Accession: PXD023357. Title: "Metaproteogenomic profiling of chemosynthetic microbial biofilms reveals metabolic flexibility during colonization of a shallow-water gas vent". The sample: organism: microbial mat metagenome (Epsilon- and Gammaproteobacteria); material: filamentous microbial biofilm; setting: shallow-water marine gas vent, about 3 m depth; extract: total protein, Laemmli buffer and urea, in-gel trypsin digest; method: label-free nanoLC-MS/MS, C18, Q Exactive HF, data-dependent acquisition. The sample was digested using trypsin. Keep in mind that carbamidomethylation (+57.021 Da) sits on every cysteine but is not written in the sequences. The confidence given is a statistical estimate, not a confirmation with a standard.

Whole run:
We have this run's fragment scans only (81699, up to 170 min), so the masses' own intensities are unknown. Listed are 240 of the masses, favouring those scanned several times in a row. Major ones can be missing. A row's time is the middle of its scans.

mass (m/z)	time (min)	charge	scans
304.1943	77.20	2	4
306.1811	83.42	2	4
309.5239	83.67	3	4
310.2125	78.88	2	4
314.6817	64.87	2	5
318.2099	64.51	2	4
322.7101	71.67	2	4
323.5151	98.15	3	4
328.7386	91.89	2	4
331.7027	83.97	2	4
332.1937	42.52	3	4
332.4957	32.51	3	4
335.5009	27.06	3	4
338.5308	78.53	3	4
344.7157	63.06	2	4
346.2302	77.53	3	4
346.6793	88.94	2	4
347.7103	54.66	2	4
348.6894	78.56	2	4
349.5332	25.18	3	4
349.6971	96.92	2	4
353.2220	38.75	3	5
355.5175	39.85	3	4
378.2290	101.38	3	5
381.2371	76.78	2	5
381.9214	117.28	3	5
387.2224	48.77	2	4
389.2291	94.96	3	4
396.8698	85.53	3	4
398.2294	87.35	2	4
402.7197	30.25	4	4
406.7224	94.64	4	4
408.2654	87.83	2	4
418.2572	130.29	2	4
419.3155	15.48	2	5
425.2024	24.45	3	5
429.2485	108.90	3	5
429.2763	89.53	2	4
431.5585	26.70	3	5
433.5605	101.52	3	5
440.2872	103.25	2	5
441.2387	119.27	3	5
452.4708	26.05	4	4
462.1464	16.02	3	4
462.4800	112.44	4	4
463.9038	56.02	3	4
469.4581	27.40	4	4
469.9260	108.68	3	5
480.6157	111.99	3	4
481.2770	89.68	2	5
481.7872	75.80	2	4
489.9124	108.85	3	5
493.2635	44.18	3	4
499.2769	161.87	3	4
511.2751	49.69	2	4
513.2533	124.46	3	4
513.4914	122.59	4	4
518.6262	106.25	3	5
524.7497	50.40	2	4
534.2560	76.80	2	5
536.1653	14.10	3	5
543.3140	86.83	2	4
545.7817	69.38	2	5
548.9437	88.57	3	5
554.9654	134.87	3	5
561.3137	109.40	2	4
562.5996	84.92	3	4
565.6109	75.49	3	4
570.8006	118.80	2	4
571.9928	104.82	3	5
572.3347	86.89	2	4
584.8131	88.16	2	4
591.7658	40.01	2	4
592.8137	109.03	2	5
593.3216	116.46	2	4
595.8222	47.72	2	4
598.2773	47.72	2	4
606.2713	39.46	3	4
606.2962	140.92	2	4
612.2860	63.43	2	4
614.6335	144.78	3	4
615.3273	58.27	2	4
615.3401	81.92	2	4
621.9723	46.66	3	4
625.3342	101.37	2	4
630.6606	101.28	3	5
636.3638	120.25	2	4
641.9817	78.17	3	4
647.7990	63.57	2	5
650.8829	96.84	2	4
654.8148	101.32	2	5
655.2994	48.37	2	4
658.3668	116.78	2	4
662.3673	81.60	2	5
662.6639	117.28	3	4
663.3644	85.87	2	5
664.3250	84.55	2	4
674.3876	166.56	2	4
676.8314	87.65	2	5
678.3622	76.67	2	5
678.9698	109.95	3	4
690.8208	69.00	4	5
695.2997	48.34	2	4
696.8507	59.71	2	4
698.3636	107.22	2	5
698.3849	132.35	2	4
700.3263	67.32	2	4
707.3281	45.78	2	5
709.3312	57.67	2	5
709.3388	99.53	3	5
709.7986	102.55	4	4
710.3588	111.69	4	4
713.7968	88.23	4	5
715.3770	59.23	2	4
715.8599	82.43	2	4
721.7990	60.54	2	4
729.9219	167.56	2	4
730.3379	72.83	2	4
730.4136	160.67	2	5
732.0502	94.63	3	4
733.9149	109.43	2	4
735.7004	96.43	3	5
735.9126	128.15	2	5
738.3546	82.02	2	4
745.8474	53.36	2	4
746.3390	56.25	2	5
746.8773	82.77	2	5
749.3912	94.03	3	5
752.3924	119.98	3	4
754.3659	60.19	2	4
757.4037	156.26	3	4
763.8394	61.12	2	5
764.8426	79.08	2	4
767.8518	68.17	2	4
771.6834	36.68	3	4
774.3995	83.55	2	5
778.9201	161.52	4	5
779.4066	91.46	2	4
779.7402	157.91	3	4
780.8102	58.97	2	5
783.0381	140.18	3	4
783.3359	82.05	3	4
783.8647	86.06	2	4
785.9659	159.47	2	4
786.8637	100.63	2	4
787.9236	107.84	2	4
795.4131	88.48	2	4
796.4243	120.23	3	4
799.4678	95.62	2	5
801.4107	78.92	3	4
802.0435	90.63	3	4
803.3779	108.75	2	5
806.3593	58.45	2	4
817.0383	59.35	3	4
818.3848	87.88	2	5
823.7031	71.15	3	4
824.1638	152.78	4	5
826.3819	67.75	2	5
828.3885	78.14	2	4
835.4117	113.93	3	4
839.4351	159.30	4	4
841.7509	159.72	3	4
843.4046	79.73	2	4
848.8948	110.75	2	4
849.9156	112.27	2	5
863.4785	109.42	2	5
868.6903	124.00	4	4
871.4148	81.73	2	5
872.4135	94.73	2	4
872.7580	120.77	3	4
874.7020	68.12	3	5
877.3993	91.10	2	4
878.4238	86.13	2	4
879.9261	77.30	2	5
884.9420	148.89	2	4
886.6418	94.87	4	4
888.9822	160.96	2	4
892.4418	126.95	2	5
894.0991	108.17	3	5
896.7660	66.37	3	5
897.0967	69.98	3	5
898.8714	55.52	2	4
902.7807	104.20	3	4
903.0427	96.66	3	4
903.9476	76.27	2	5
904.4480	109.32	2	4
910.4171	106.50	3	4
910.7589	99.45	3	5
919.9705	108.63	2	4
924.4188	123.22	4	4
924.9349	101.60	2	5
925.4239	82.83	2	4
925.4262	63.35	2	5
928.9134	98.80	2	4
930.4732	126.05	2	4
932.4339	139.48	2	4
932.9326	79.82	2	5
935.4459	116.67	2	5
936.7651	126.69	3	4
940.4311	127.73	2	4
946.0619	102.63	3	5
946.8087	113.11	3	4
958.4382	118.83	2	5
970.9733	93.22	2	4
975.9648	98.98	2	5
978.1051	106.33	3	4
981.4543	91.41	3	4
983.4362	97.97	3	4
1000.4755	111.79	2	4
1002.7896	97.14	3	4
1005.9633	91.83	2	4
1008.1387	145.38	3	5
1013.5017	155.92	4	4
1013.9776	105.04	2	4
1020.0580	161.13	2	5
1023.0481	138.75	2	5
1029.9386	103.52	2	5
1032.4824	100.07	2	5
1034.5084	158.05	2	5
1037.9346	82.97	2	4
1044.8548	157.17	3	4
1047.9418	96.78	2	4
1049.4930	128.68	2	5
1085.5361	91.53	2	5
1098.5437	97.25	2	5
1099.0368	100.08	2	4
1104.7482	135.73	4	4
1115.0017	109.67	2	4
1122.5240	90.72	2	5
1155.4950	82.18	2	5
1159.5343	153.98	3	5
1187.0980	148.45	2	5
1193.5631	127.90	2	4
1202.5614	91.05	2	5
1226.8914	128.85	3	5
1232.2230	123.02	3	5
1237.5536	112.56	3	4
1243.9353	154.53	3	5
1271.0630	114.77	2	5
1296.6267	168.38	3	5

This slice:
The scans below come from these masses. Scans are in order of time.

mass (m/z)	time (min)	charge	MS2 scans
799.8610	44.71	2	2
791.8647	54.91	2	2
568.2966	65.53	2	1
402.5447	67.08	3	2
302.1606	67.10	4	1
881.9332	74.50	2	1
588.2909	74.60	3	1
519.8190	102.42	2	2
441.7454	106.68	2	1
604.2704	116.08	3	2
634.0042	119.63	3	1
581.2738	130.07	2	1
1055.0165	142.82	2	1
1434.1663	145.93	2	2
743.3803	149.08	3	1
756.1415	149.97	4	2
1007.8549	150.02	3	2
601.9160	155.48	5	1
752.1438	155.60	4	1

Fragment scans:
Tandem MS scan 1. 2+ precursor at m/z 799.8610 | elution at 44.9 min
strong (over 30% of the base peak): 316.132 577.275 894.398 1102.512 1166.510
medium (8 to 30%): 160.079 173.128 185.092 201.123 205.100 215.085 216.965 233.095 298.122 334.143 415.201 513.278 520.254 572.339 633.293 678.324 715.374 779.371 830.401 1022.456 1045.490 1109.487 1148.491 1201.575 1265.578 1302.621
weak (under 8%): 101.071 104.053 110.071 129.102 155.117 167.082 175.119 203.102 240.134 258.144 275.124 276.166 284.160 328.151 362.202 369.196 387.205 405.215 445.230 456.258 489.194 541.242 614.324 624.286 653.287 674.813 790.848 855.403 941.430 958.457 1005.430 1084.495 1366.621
Best candidate: MTTVGSQDTTGPM[+15.9949]TR - high
Labelled peaks:
m/z 101.071: Q immonium
m/z 104.053: M immonium
m/z 173.128: int TV-28
m/z 175.119: y1
m/z 185.092: int TT-18
m/z 201.123: int TV
m/z 203.102: int TT
m/z 205.100: a2
m/z 215.085: b2-18
m/z 233.095: b2
m/z 240.134: int TVG-18
m/z 258.144: int TVG
m/z 276.166: y2
m/z 316.132: b3-18
m/z 334.143: b3
m/z 415.201: b4-18
m/z 456.258: y4-64
m/z 513.278: y5-64
m/z 520.254: y4
m/z 614.324: y6-64
m/z 624.286: y12-18^2+
m/z 633.293: y12^2+
m/z 674.813: y13-18^2+
m/z 678.324: y6
m/z 715.374: y7-64
m/z 779.371: y7
m/z 790.848: prec-18^2+
m/z 830.401: y8-64
m/z 894.398: y8
m/z 958.457: y9-64
m/z 1045.490: y10-64
m/z 1102.512: y11-64
m/z 1109.487: y10
m/z 1148.491: y11-18
m/z 1166.510: y11
m/z 1201.575: y12-64
m/z 1265.578: y12
m/z 1302.621: y13-64
m/z 1366.621: y13

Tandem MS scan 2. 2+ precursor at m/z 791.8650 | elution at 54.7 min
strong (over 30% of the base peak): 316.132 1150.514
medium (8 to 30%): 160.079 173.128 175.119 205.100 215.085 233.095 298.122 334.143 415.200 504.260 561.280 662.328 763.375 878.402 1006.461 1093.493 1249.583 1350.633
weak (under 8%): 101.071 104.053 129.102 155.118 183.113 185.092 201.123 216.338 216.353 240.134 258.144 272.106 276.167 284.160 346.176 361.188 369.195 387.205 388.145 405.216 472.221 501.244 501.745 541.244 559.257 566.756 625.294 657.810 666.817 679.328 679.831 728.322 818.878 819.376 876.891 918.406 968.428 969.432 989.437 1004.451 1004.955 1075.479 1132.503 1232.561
Compared with scan 1, the neutral mass is about 15.99 Da lighter. Recurring here: scan 1's b2, b3, y1 and y2. Moved by the same mass: that scan's y4 to 504.260, y6 to 662.328, y7 to 763.375, y8 to 878.402, y10 to 1093.493.
Best candidate: MTTVGSQDTTGPMTR - high
Labelled peaks:
m/z 101.071: Q immonium
m/z 104.053: M immonium
m/z 173.128: int TV-28
m/z 175.119: y1
m/z 183.113: int TV-18
m/z 201.123: int TV
m/z 205.100: a2
m/z 215.085: b2-18
m/z 233.095: b2
m/z 240.134: int TVG-18
m/z 258.144: int TVG
m/z 276.167: y2
m/z 316.132: b3-18
m/z 334.143: b3
m/z 388.145: int GSQD
m/z 415.200: b4-18
m/z 472.221: b5-18
m/z 504.260: y4
m/z 559.257: b6-18
m/z 561.280: y5
m/z 566.756: y11-18^2+
m/z 625.294: y12^2+
m/z 662.328: y6
m/z 666.817: y13-18^2+
m/z 763.375: y7
m/z 878.402: y8
m/z 989.437: y9-17
m/z 1006.461: y9
m/z 1075.479: y10-18
m/z 1093.493: y10
m/z 1132.503: y11-18
m/z 1150.514: y11
m/z 1232.561: y12-17
m/z 1249.583: y12
m/z 1350.633: y13

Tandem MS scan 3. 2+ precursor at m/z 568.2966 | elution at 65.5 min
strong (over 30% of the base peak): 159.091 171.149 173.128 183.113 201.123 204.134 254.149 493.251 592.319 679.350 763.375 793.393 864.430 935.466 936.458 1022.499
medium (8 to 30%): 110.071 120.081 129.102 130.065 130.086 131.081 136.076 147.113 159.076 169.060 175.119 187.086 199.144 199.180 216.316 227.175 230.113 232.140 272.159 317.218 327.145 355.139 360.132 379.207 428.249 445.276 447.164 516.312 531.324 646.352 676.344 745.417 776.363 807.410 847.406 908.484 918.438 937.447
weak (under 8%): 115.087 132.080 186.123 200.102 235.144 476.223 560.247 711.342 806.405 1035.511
Best candidate: LSAANSVNFGR - high
Labelled peaks:
m/z 120.081: F immonium
m/z 131.081: int SA-28
m/z 159.076: int SA
m/z 173.128: a2
m/z 175.119: y1
m/z 183.113: b2-18
m/z 201.123: b2
m/z 230.113: int SAA
m/z 232.140: y2
m/z 254.149: b3-18
m/z 272.159: b3
m/z 379.207: y3
m/z 476.223: y4-17
m/z 493.251: y4
m/z 592.319: y5
m/z 679.350: y6
m/z 776.363: y7-17
m/z 793.393: y7
m/z 847.406: y8-17
m/z 864.430: y8
m/z 918.438: y9-17
m/z 935.466: y9
m/z 1022.499: y10

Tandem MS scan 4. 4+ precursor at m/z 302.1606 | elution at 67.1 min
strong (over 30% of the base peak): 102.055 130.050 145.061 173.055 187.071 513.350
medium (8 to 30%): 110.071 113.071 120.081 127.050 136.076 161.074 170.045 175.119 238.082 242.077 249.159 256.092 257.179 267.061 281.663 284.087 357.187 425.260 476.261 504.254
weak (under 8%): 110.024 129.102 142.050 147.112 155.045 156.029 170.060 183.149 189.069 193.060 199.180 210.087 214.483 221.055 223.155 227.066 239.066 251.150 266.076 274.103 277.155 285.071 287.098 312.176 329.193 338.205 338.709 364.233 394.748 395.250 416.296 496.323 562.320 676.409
Best candidate: DNGMLLHIHR - fairly high
Labelled peaks:
m/z 110.071: H immonium
m/z 175.119: y1
m/z 281.663: y4^2+
m/z 287.098: b3
m/z 312.176: y2
m/z 338.205: y5^2+
m/z 394.748: y6^2+
m/z 395.250: y6^2+ isotope
m/z 425.260: y3
m/z 562.320: y4

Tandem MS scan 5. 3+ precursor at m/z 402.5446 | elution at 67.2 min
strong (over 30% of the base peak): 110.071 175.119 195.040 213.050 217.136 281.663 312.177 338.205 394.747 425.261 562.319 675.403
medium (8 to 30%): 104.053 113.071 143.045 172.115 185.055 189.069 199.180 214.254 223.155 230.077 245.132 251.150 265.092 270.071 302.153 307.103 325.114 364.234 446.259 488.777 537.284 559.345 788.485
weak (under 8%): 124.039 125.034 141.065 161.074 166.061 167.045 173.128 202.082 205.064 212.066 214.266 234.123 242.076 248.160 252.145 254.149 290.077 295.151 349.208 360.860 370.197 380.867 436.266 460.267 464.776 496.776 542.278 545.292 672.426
Same neutral mass as scan 4, in a different charge state and at about the same time. Shared peaks include that scan's y1, y2, y3, y4, y4^2+, y5^2+ and y6^2+.
Best candidate: DNGMLLHIHR - high
Labelled peaks:
m/z 104.053: M immonium
m/z 110.071: H immonium
m/z 161.074: int GM-28
m/z 175.119: y1
m/z 189.069: int GM
m/z 202.082: a2
m/z 212.066: b2-18
m/z 213.050: b2-17
m/z 217.136: int ML-28
m/z 223.155: int LH-28
m/z 230.077: b2
m/z 245.132: int ML
m/z 251.150: int LH
m/z 270.071: b3-17
m/z 281.663: y4^2+
m/z 295.151: y2-17
m/z 302.153: int GML
m/z 312.177: y2
m/z 338.205: y5^2+
m/z 364.234: int LLH
m/z 394.747: y6^2+
m/z 425.261: y3
m/z 460.267: y7^2+
m/z 488.777: y8^2+
m/z 537.284: y9-17^2+
m/z 545.292: y4-17
m/z 562.319: y4
m/z 675.403: y5
m/z 788.485: y6

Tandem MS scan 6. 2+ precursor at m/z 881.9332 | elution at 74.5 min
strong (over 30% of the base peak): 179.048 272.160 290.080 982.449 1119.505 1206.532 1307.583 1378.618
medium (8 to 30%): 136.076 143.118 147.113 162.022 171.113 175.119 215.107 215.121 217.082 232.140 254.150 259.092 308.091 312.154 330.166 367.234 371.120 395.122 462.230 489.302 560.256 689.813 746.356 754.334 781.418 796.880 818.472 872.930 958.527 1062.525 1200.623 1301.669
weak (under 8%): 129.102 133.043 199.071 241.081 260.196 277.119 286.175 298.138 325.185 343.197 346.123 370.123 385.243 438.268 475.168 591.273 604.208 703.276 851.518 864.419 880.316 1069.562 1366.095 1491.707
Best candidate: GITIATSHVEYETEGR - high
Labelled peaks:
m/z 136.076: Y immonium
m/z 143.118: a2
m/z 171.113: b2
m/z 175.119: y1
m/z 232.140: y2
m/z 254.150: b3-18
m/z 272.160: b3
m/z 286.175: int TIA
m/z 367.234: b4-18
m/z 385.243: b4
m/z 438.268: b5-18
m/z 462.230: y4
m/z 560.256: y9^2+
m/z 591.273: y5
m/z 689.813: y12^2+
m/z 746.356: y13^2+
m/z 754.334: y6
m/z 781.418: b8
m/z 796.880: y14^2+
m/z 872.930: prec-18^2+
m/z 982.449: y8
m/z 1119.505: y9
m/z 1206.532: y10
m/z 1307.583: y11
m/z 1378.618: y12
m/z 1491.707: y13

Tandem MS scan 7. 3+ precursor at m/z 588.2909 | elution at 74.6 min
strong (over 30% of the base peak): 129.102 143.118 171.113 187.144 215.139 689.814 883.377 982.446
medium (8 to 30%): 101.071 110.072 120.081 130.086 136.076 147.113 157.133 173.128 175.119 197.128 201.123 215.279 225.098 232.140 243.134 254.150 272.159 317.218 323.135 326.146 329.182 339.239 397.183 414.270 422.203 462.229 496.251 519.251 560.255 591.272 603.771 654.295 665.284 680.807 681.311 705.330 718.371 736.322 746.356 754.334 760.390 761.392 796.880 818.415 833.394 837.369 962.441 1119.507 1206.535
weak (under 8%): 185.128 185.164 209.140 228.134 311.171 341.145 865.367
The same neutral mass as scan 6, in a different charge state and at about the same time. Recurring here: scan 6's y6, y8, y9, y9^2+, y10, y12^2+, y13^2+ and y14^2+.
Best candidate: GITIATSHVEYETEGR - high
Labelled peaks:
m/z 110.072: H immonium
m/z 136.076: Y immonium
m/z 143.118: a2
m/z 157.133: int IA-28
m/z 171.113: b2
m/z 175.119: y1
m/z 185.128: int IA
m/z 187.144: int IT-28
m/z 197.128: int IT-18
m/z 215.139: int IT
m/z 225.098: int SH
m/z 232.140: y2
m/z 254.150: b3-18
m/z 272.159: b3
m/z 326.146: int TSH
m/z 397.183: int ATSH
m/z 462.229: y4
m/z 560.255: y9^2+
m/z 591.272: y5
m/z 603.771: y10^2+
m/z 654.295: y11^2+
m/z 680.807: y12-18^2+
m/z 681.311: y12-18^2+ isotope
m/z 689.814: y12^2+
m/z 736.322: y6-18
m/z 746.356: y13^2+
m/z 754.334: y6
m/z 796.880: y14^2+
m/z 865.367: y7-18
m/z 883.377: y7
m/z 982.446: y8
m/z 1119.507: y9
m/z 1206.535: y10

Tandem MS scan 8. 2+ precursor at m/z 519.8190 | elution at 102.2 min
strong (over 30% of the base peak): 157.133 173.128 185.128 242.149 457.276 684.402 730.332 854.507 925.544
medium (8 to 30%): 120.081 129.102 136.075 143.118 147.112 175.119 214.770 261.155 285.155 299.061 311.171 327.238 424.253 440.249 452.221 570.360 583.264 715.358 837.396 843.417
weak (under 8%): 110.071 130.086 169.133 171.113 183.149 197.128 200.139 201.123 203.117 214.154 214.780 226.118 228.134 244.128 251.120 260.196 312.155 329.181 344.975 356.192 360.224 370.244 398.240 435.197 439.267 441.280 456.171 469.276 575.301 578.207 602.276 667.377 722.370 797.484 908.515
Best candidate: IAGINLPVNK - high
Labelled peaks:
m/z 129.102: y1-18
m/z 130.086: y1-17
m/z 143.118: int GI-28
m/z 147.112: y1
m/z 157.133: a2
m/z 169.133: int PV-28
m/z 171.113: int GI
m/z 185.128: b2
m/z 197.128: int PV
m/z 200.139: int IN-28
m/z 214.154: a3
m/z 228.134: int IN
m/z 242.149: b3
m/z 244.128: y2-17
m/z 261.155: y2
m/z 285.155: int GIN
m/z 311.171: int PVN
m/z 356.192: int AGIN
m/z 360.224: y3
m/z 398.240: int GINL
m/z 424.253: int NLPV
m/z 439.267: y4-18
m/z 440.249: y4-17
m/z 441.280: a5
m/z 457.276: y4
m/z 469.276: b5
m/z 570.360: y5
m/z 667.377: y6-17
m/z 684.402: y6
m/z 797.484: y7
m/z 854.507: y8
m/z 908.515: y9-17
m/z 925.544: y9

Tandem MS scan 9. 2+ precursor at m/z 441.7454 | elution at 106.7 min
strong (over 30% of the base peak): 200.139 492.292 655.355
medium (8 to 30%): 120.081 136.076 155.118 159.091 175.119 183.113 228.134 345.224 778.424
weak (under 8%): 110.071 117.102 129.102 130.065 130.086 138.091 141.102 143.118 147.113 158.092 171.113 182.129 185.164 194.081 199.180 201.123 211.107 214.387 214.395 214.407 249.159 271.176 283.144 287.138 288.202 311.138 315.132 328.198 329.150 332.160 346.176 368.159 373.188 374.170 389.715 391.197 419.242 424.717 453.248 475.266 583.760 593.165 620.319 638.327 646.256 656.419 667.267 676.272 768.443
Best candidate: NLYFGIR - fairly high
Labelled peaks:
m/z 120.081: F immonium
m/z 136.076: Y immonium
m/z 143.118: int GI-28
m/z 158.092: y1-17
m/z 171.113: int GI
m/z 175.119: y1
m/z 200.139: a2
m/z 211.107: b2-17
m/z 228.134: b2
m/z 271.176: y2-17
m/z 283.144: int YF-28
m/z 288.202: y2
m/z 311.138: int YF
m/z 328.198: y3-17
m/z 345.224: y3
m/z 368.159: int YFG
m/z 373.188: b3-18
m/z 374.170: b3-17
m/z 391.197: b3
m/z 475.266: y4-17
m/z 492.292: y4
m/z 638.327: y5-17
m/z 655.355: y5
m/z 768.443: y6

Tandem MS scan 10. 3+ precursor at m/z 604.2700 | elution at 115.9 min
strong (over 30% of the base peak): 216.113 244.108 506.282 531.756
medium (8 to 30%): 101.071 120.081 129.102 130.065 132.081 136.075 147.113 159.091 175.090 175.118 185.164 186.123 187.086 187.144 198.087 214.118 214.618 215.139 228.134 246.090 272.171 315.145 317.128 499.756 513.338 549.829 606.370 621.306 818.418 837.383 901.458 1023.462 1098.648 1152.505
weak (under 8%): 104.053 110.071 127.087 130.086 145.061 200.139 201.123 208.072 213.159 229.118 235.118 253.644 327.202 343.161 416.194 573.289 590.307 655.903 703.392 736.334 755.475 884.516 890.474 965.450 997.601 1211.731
Best candidate: GWAMNVEWTDDPHPR - high
Labelled peaks:
m/z 104.053: M immonium
m/z 110.071: H immonium
m/z 159.091: W immonium
m/z 175.118: y1
m/z 186.123: int NV-28
m/z 201.123: int VE-28
m/z 214.118: int NV
m/z 216.113: a2
m/z 229.118: int VE
m/z 235.118: int PH
m/z 244.108: b2
m/z 246.090: int MN
m/z 253.644: y4^2+
m/z 272.171: y2
m/z 315.145: b3
m/z 317.128: int AMN
m/z 343.161: int NVE
m/z 416.194: int AMNV
m/z 506.282: y4
m/z 621.306: y5
m/z 736.334: y6
m/z 837.383: y7
m/z 1023.462: y8
m/z 1152.505: y9

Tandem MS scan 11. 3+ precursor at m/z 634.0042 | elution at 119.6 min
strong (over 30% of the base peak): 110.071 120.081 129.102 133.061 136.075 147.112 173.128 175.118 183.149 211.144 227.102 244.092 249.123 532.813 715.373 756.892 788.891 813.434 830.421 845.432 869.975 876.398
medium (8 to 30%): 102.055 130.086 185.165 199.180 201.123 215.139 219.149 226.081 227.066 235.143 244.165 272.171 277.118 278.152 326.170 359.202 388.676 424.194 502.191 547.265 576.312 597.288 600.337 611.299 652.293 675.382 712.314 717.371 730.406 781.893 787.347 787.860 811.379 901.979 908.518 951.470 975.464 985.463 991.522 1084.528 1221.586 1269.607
Best candidate: PLIM[+15.9949]YSDRPPLLESPR - high
Labelled peaks:
m/z 102.055: E immonium
m/z 136.075: Y immonium
m/z 175.118: y1
m/z 183.149: a2
m/z 211.144: b2
m/z 272.171: y2
m/z 359.202: y3
m/z 532.813: y9^2+
m/z 715.373: y12^2+
m/z 756.892: y13-64^2+
m/z 788.891: y13^2+
m/z 813.434: y14-64^2+
m/z 845.432: y14^2+
m/z 869.975: y15-64^2+
m/z 901.979: y15^2+
m/z 908.518: y8
m/z 975.464: b8-17

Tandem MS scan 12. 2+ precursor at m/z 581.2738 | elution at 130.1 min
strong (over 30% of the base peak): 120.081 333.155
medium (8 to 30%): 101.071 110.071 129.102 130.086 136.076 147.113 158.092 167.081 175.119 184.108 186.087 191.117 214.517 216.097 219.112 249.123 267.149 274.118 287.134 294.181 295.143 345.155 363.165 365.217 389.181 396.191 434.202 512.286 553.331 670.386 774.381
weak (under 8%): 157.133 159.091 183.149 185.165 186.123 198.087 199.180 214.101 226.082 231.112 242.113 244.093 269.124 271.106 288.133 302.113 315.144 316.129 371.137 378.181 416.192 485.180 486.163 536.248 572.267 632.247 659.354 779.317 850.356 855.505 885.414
Best candidate: QMQDFFAFK - high
Labelled peaks:
m/z 101.071: a1
m/z 120.081: F immonium
m/z 129.102: y1-18
m/z 130.086: y1-17
m/z 147.113: y1
m/z 294.181: y2
m/z 365.217: y3
m/z 371.137: b3-17
m/z 485.180: b4-18
m/z 486.163: b4-17
m/z 512.286: y4
m/z 572.267: prec-18^2+
m/z 632.247: b5-18
m/z 659.354: y5
m/z 774.381: y6
m/z 779.317: b6-18
m/z 850.356: b7-18
m/z 885.414: y7-17

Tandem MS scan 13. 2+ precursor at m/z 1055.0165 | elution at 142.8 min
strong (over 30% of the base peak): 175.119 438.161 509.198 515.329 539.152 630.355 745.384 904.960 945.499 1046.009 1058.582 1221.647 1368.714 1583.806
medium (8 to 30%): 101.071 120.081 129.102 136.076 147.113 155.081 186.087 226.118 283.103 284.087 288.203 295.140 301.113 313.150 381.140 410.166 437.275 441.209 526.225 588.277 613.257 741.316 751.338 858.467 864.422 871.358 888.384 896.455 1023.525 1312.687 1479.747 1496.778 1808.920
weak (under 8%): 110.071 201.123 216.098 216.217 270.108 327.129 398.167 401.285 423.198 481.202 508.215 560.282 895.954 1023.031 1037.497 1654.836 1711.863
Best candidate: QGDPGASQFYLSLDDNLLR - high
Labelled peaks:
m/z 101.071: a1
m/z 120.081: F immonium
m/z 136.076: Y immonium
m/z 155.081: int PG
m/z 175.119: y1
m/z 186.087: b2
m/z 201.123: int LS
m/z 216.098: int SQ
m/z 226.118: int PGA
m/z 270.108: int GDP
m/z 283.103: b3-18
m/z 284.087: b3-17
m/z 288.203: y2
m/z 301.113: b3
m/z 313.150: int PGAS
m/z 327.129: int GDPG
m/z 381.140: b4-17
m/z 398.167: b4
m/z 401.285: y3
m/z 438.161: b5-17
m/z 441.209: int PGASQ
m/z 508.215: b6-18
m/z 509.198: b6-17
m/z 515.329: y4
m/z 526.225: b6
m/z 588.277: int PGASQF
m/z 613.257: b7
m/z 630.355: y5
m/z 741.316: b8
m/z 745.384: y6
m/z 858.467: y7
m/z 871.358: b9-17
m/z 888.384: b9
m/z 895.954: y16-18^2+
m/z 896.455: y16-17^2+
m/z 904.960: y16^2+
m/z 945.499: y8
m/z 1046.009: prec-18^2+
m/z 1058.582: y9
m/z 1221.647: y10
m/z 1368.714: y11
m/z 1479.747: y12-17
m/z 1496.778: y12
m/z 1583.806: y13
m/z 1654.836: y14
m/z 1711.863: y15
m/z 1808.920: y16

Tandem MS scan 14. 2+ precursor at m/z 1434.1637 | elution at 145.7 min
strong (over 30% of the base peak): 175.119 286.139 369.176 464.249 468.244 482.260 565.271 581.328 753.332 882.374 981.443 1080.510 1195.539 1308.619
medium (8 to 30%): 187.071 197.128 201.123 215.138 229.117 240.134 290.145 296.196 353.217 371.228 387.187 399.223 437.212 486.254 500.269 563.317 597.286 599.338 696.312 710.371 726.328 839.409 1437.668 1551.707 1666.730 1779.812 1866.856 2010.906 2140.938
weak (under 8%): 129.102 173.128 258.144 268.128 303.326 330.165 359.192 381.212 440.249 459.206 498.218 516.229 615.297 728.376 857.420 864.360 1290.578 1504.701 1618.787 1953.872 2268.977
Best candidate: EGVITVEEGSGLQN[+0.9840]ELDVVEGM[+15.9949]QFDR - medium or EGVITVEEGSGLQ[+0.9840]NELDVVEGM[+15.9949]QFDR - very low
Labelled peaks under the best match:
m/z 175.119: y1
m/z 187.071: b2
m/z 258.144: a3
m/z 268.128: b3-18
m/z 286.139: b3
m/z 290.145: y2
m/z 330.165: int TVE
m/z 371.228: a4
m/z 381.212: b4-18
m/z 399.223: b4
m/z 437.212: y3
m/z 459.206: int TVEE
m/z 482.260: b5-18
m/z 500.269: b5
m/z 565.271: y4
m/z 581.328: b6-18
m/z 599.338: b6
m/z 710.371: b7-18
m/z 728.376: b7
m/z 839.409: b8-18
m/z 857.420: b8
m/z 1866.856: y16
m/z 1953.872: y17
m/z 2010.906: y18
m/z 2268.977: y20

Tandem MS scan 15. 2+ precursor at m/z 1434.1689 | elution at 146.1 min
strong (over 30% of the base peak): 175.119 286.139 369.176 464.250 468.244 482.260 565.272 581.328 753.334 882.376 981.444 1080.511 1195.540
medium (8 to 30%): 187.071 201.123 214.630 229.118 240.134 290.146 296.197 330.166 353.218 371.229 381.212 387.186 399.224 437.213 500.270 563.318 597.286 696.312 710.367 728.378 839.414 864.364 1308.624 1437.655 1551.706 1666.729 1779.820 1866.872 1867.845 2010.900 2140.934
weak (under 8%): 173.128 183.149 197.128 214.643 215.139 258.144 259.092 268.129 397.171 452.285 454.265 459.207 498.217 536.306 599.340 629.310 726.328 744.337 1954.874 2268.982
Best candidate: EGVITVEEGSGLQN[+0.9840]ELDVVEGM[+15.9949]QFDR - medium or EGVITVEEGSGLQ[+0.9840]NELDVVEGM[+15.9949]QFDR - very low
Labelled peaks under the best match:
m/z 175.119: y1
m/z 187.071: b2
m/z 258.144: a3
m/z 268.129: b3-18
m/z 286.139: b3
m/z 290.146: y2
m/z 330.166: int TVE
m/z 371.229: a4
m/z 381.212: b4-18
m/z 399.224: b4
m/z 437.213: y3
m/z 459.207: int TVEE
m/z 482.260: b5-18
m/z 500.270: b5
m/z 565.272: y4
m/z 581.328: b6-18
m/z 599.340: b6
m/z 710.367: b7-18
m/z 728.378: b7
m/z 839.414: b8-18
m/z 1866.872: y16
m/z 2010.900: y18
m/z 2268.982: y20

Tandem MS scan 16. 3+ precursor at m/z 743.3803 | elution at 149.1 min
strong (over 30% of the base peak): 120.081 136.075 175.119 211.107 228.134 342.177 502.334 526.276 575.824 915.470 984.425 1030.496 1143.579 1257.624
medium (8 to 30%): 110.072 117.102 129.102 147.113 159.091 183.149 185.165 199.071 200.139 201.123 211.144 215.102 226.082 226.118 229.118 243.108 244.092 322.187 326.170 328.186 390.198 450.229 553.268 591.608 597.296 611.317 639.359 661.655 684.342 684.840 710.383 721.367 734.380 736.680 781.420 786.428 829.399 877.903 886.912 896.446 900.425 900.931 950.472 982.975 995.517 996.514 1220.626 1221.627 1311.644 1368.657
Best candidate: VDLVIEGIHCAACVWLNEK at M+2 - very low
Labelled peaks:
m/z 110.072: H immonium
m/z 129.102: y1-18
m/z 147.113: y1
m/z 159.091: W immonium
m/z 215.102: b2
m/z 328.186: b3
m/z 390.198: y3
m/z 900.425: y15^2+
m/z 900.931: y15^2+ isotope

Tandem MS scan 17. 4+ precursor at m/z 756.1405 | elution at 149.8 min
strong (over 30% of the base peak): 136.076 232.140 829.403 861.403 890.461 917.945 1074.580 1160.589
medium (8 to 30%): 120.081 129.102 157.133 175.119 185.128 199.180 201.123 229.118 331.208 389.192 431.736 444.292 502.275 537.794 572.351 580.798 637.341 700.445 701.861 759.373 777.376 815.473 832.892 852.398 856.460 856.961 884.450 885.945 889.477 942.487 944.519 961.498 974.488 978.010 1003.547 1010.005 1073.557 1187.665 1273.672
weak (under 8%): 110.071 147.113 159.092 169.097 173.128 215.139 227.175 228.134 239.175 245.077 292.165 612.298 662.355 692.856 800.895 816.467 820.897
Best candidate: none found

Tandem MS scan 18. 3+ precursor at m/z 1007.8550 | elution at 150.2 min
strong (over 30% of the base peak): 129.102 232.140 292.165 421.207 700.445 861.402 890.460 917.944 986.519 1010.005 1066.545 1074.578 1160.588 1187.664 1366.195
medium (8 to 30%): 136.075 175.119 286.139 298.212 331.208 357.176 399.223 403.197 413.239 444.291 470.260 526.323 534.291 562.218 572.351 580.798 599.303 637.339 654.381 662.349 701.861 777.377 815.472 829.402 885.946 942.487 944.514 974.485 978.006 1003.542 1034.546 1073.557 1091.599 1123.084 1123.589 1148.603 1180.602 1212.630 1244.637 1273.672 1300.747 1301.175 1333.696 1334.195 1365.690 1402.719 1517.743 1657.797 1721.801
Best candidate: no reliable match

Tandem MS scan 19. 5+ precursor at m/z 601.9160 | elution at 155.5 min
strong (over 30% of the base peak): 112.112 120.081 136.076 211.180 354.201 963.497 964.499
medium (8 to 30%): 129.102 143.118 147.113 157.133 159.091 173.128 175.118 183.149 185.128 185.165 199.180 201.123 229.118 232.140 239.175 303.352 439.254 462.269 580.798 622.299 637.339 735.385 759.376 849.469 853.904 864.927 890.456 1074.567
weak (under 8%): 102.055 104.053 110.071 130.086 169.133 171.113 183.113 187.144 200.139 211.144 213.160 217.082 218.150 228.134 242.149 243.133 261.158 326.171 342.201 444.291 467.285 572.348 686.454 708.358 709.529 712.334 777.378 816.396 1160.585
Best candidate: none found

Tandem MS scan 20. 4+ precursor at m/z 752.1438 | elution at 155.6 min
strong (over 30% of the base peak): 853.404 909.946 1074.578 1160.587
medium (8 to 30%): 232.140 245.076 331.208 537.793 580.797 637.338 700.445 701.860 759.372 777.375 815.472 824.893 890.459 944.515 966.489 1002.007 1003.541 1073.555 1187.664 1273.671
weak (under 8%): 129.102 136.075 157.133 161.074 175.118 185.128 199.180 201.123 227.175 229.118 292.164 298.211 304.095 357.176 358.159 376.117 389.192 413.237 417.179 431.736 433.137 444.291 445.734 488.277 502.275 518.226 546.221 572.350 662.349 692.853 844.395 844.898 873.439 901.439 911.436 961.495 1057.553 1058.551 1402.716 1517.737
Best candidate: unknown

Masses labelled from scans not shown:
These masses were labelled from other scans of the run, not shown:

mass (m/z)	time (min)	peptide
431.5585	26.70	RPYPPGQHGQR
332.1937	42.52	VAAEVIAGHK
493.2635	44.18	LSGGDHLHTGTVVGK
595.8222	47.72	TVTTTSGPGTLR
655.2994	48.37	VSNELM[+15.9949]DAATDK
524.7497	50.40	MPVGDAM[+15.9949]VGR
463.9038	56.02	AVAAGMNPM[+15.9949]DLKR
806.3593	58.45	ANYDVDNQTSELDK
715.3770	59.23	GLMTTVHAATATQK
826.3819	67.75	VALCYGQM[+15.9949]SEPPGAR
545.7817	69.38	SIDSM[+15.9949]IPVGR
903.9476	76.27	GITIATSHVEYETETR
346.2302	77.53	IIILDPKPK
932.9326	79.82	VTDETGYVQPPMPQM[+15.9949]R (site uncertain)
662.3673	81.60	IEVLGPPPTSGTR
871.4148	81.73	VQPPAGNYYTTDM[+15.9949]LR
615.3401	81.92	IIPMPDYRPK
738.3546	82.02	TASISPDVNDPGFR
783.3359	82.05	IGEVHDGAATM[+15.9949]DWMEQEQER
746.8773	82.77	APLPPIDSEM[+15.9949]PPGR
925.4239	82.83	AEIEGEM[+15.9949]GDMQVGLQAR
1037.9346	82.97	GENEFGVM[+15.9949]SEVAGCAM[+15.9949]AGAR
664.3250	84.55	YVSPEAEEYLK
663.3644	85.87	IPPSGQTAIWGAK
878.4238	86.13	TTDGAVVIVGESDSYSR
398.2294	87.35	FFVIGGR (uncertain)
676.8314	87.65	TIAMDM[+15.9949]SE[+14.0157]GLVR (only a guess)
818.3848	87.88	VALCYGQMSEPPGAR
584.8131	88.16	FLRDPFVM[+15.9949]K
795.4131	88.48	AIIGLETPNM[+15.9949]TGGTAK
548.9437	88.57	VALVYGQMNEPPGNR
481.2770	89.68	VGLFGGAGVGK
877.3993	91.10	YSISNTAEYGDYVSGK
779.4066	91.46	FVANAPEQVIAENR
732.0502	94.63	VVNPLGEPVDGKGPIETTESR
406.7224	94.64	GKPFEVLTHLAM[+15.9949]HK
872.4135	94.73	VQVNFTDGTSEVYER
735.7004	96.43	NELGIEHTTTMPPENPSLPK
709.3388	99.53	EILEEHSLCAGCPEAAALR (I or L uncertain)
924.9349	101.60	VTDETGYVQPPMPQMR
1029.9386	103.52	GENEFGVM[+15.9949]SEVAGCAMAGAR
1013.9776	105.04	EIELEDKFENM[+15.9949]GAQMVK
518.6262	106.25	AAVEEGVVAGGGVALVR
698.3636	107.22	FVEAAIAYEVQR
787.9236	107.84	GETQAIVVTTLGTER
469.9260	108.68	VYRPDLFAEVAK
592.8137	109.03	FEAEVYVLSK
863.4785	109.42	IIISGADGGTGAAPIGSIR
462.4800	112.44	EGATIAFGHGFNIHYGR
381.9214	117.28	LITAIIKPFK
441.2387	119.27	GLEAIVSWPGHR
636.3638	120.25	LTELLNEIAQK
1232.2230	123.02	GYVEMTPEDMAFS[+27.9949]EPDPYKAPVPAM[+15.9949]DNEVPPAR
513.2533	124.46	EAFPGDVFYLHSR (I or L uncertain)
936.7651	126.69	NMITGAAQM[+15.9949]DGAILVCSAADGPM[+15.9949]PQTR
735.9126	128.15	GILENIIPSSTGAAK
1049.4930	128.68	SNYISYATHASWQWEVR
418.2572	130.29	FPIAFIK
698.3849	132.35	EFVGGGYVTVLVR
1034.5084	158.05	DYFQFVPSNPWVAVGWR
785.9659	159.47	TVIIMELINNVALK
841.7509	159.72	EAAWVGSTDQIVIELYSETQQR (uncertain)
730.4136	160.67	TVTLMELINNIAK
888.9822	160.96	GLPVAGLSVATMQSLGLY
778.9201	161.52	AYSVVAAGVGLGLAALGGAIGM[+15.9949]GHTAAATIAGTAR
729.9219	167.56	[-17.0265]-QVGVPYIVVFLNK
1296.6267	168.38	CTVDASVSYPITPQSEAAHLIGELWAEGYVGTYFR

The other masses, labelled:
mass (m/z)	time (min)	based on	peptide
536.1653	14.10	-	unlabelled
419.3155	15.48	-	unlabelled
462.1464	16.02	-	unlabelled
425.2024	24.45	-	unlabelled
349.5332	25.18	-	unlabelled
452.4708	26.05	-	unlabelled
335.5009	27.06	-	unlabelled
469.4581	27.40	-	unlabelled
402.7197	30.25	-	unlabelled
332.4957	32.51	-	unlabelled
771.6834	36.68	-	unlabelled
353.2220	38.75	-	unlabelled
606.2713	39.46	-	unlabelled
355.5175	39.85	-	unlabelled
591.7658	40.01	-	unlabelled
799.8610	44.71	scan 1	MTTVGSQDTTGPM[+15.9949]TR
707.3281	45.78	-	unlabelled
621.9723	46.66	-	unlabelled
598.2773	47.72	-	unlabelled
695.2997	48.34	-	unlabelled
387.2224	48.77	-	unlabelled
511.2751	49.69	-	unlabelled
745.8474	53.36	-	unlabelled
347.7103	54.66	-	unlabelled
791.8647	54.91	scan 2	MTTVGSQDTTGPMTR
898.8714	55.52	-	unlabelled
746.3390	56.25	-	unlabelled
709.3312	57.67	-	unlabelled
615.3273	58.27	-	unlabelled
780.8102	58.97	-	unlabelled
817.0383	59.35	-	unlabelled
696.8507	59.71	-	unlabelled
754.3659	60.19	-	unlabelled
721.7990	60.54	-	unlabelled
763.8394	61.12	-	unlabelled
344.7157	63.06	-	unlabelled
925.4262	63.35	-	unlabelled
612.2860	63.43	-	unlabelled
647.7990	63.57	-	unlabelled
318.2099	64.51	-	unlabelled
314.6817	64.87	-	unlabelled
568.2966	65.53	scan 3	LSAANSVNFGR
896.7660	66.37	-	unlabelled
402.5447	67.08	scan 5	DNGMLLHIHR
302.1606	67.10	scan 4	DNGMLLHIHR
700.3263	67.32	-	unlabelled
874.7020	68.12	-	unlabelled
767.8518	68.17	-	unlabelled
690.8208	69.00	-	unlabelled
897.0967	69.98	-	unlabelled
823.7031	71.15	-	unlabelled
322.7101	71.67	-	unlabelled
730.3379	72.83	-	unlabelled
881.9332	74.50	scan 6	GITIATSHVEYETEGR
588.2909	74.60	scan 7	GITIATSHVEYETEGR
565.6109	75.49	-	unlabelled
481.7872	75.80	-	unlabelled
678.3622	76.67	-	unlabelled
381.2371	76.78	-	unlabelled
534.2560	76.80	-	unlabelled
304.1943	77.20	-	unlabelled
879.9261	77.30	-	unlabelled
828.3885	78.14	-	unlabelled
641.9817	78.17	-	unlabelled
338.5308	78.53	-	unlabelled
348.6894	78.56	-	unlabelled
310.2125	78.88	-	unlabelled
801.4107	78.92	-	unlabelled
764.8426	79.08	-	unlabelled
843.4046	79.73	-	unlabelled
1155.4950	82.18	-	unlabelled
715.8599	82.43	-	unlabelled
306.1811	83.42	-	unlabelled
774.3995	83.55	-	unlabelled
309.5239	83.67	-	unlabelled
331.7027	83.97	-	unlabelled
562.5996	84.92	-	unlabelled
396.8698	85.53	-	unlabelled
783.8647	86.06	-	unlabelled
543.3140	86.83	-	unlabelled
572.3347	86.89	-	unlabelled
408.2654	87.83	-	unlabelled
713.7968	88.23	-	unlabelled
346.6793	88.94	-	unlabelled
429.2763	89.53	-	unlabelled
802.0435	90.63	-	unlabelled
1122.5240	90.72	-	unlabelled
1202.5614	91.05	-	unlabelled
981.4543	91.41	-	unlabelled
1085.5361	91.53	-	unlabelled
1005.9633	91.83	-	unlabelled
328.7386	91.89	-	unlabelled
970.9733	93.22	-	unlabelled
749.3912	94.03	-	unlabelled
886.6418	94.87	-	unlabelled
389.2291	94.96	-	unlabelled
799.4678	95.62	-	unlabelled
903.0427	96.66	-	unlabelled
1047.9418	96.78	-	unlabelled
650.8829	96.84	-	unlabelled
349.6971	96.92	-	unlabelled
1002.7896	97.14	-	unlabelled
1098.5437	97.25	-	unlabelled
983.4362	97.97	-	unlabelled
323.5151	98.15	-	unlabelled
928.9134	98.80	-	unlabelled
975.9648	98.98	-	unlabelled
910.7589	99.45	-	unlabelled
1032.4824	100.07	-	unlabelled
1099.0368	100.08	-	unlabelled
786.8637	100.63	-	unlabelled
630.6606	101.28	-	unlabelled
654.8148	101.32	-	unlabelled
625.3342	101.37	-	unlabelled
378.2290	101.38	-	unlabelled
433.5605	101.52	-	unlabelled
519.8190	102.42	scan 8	IAGINLPVNK
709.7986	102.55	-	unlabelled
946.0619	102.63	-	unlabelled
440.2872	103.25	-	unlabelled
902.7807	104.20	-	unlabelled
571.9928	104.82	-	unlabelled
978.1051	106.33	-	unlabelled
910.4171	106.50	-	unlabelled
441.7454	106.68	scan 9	NLYFGIR
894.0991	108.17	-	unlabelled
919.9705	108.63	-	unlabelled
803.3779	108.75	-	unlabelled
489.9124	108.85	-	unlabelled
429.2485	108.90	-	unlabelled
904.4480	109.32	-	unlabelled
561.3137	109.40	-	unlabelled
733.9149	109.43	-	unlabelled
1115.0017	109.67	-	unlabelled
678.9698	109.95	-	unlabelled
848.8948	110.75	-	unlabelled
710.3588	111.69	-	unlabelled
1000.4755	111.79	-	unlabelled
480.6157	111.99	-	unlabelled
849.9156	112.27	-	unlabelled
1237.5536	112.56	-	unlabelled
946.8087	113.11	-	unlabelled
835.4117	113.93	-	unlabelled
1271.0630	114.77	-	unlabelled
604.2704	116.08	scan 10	GWAMNVEWTDDPHPR
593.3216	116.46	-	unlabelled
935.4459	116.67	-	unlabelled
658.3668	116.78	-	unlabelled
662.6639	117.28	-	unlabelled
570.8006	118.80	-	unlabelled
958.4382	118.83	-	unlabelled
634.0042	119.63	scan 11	PLIM[+15.9949]YSDRPPLLESPR
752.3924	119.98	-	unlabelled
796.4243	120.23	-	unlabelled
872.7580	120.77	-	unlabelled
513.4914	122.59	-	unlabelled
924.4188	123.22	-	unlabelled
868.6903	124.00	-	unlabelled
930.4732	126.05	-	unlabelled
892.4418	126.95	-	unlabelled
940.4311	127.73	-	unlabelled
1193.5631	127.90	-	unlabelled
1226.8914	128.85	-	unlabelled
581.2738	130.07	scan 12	QMQDFFAFK
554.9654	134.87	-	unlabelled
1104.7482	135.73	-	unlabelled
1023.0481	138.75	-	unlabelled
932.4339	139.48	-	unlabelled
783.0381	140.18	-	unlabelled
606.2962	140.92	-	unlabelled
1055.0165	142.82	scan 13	QGDPGASQFYLSLDDNLLR
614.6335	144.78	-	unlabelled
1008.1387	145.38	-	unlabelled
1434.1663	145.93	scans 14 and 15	EGVITVEEGSGLQN[+0.9840]ELDVVEGM[+15.9949]QFDR (site uncertain)
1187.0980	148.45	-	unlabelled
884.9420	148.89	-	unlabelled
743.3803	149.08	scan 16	VDLVIEGIHCAACVWLNEK at M+2 (only a guess)
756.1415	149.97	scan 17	unlabelled
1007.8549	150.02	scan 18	unlabelled
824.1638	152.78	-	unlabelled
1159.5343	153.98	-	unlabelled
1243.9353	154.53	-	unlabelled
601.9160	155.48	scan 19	unlabelled
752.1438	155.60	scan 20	unlabelled
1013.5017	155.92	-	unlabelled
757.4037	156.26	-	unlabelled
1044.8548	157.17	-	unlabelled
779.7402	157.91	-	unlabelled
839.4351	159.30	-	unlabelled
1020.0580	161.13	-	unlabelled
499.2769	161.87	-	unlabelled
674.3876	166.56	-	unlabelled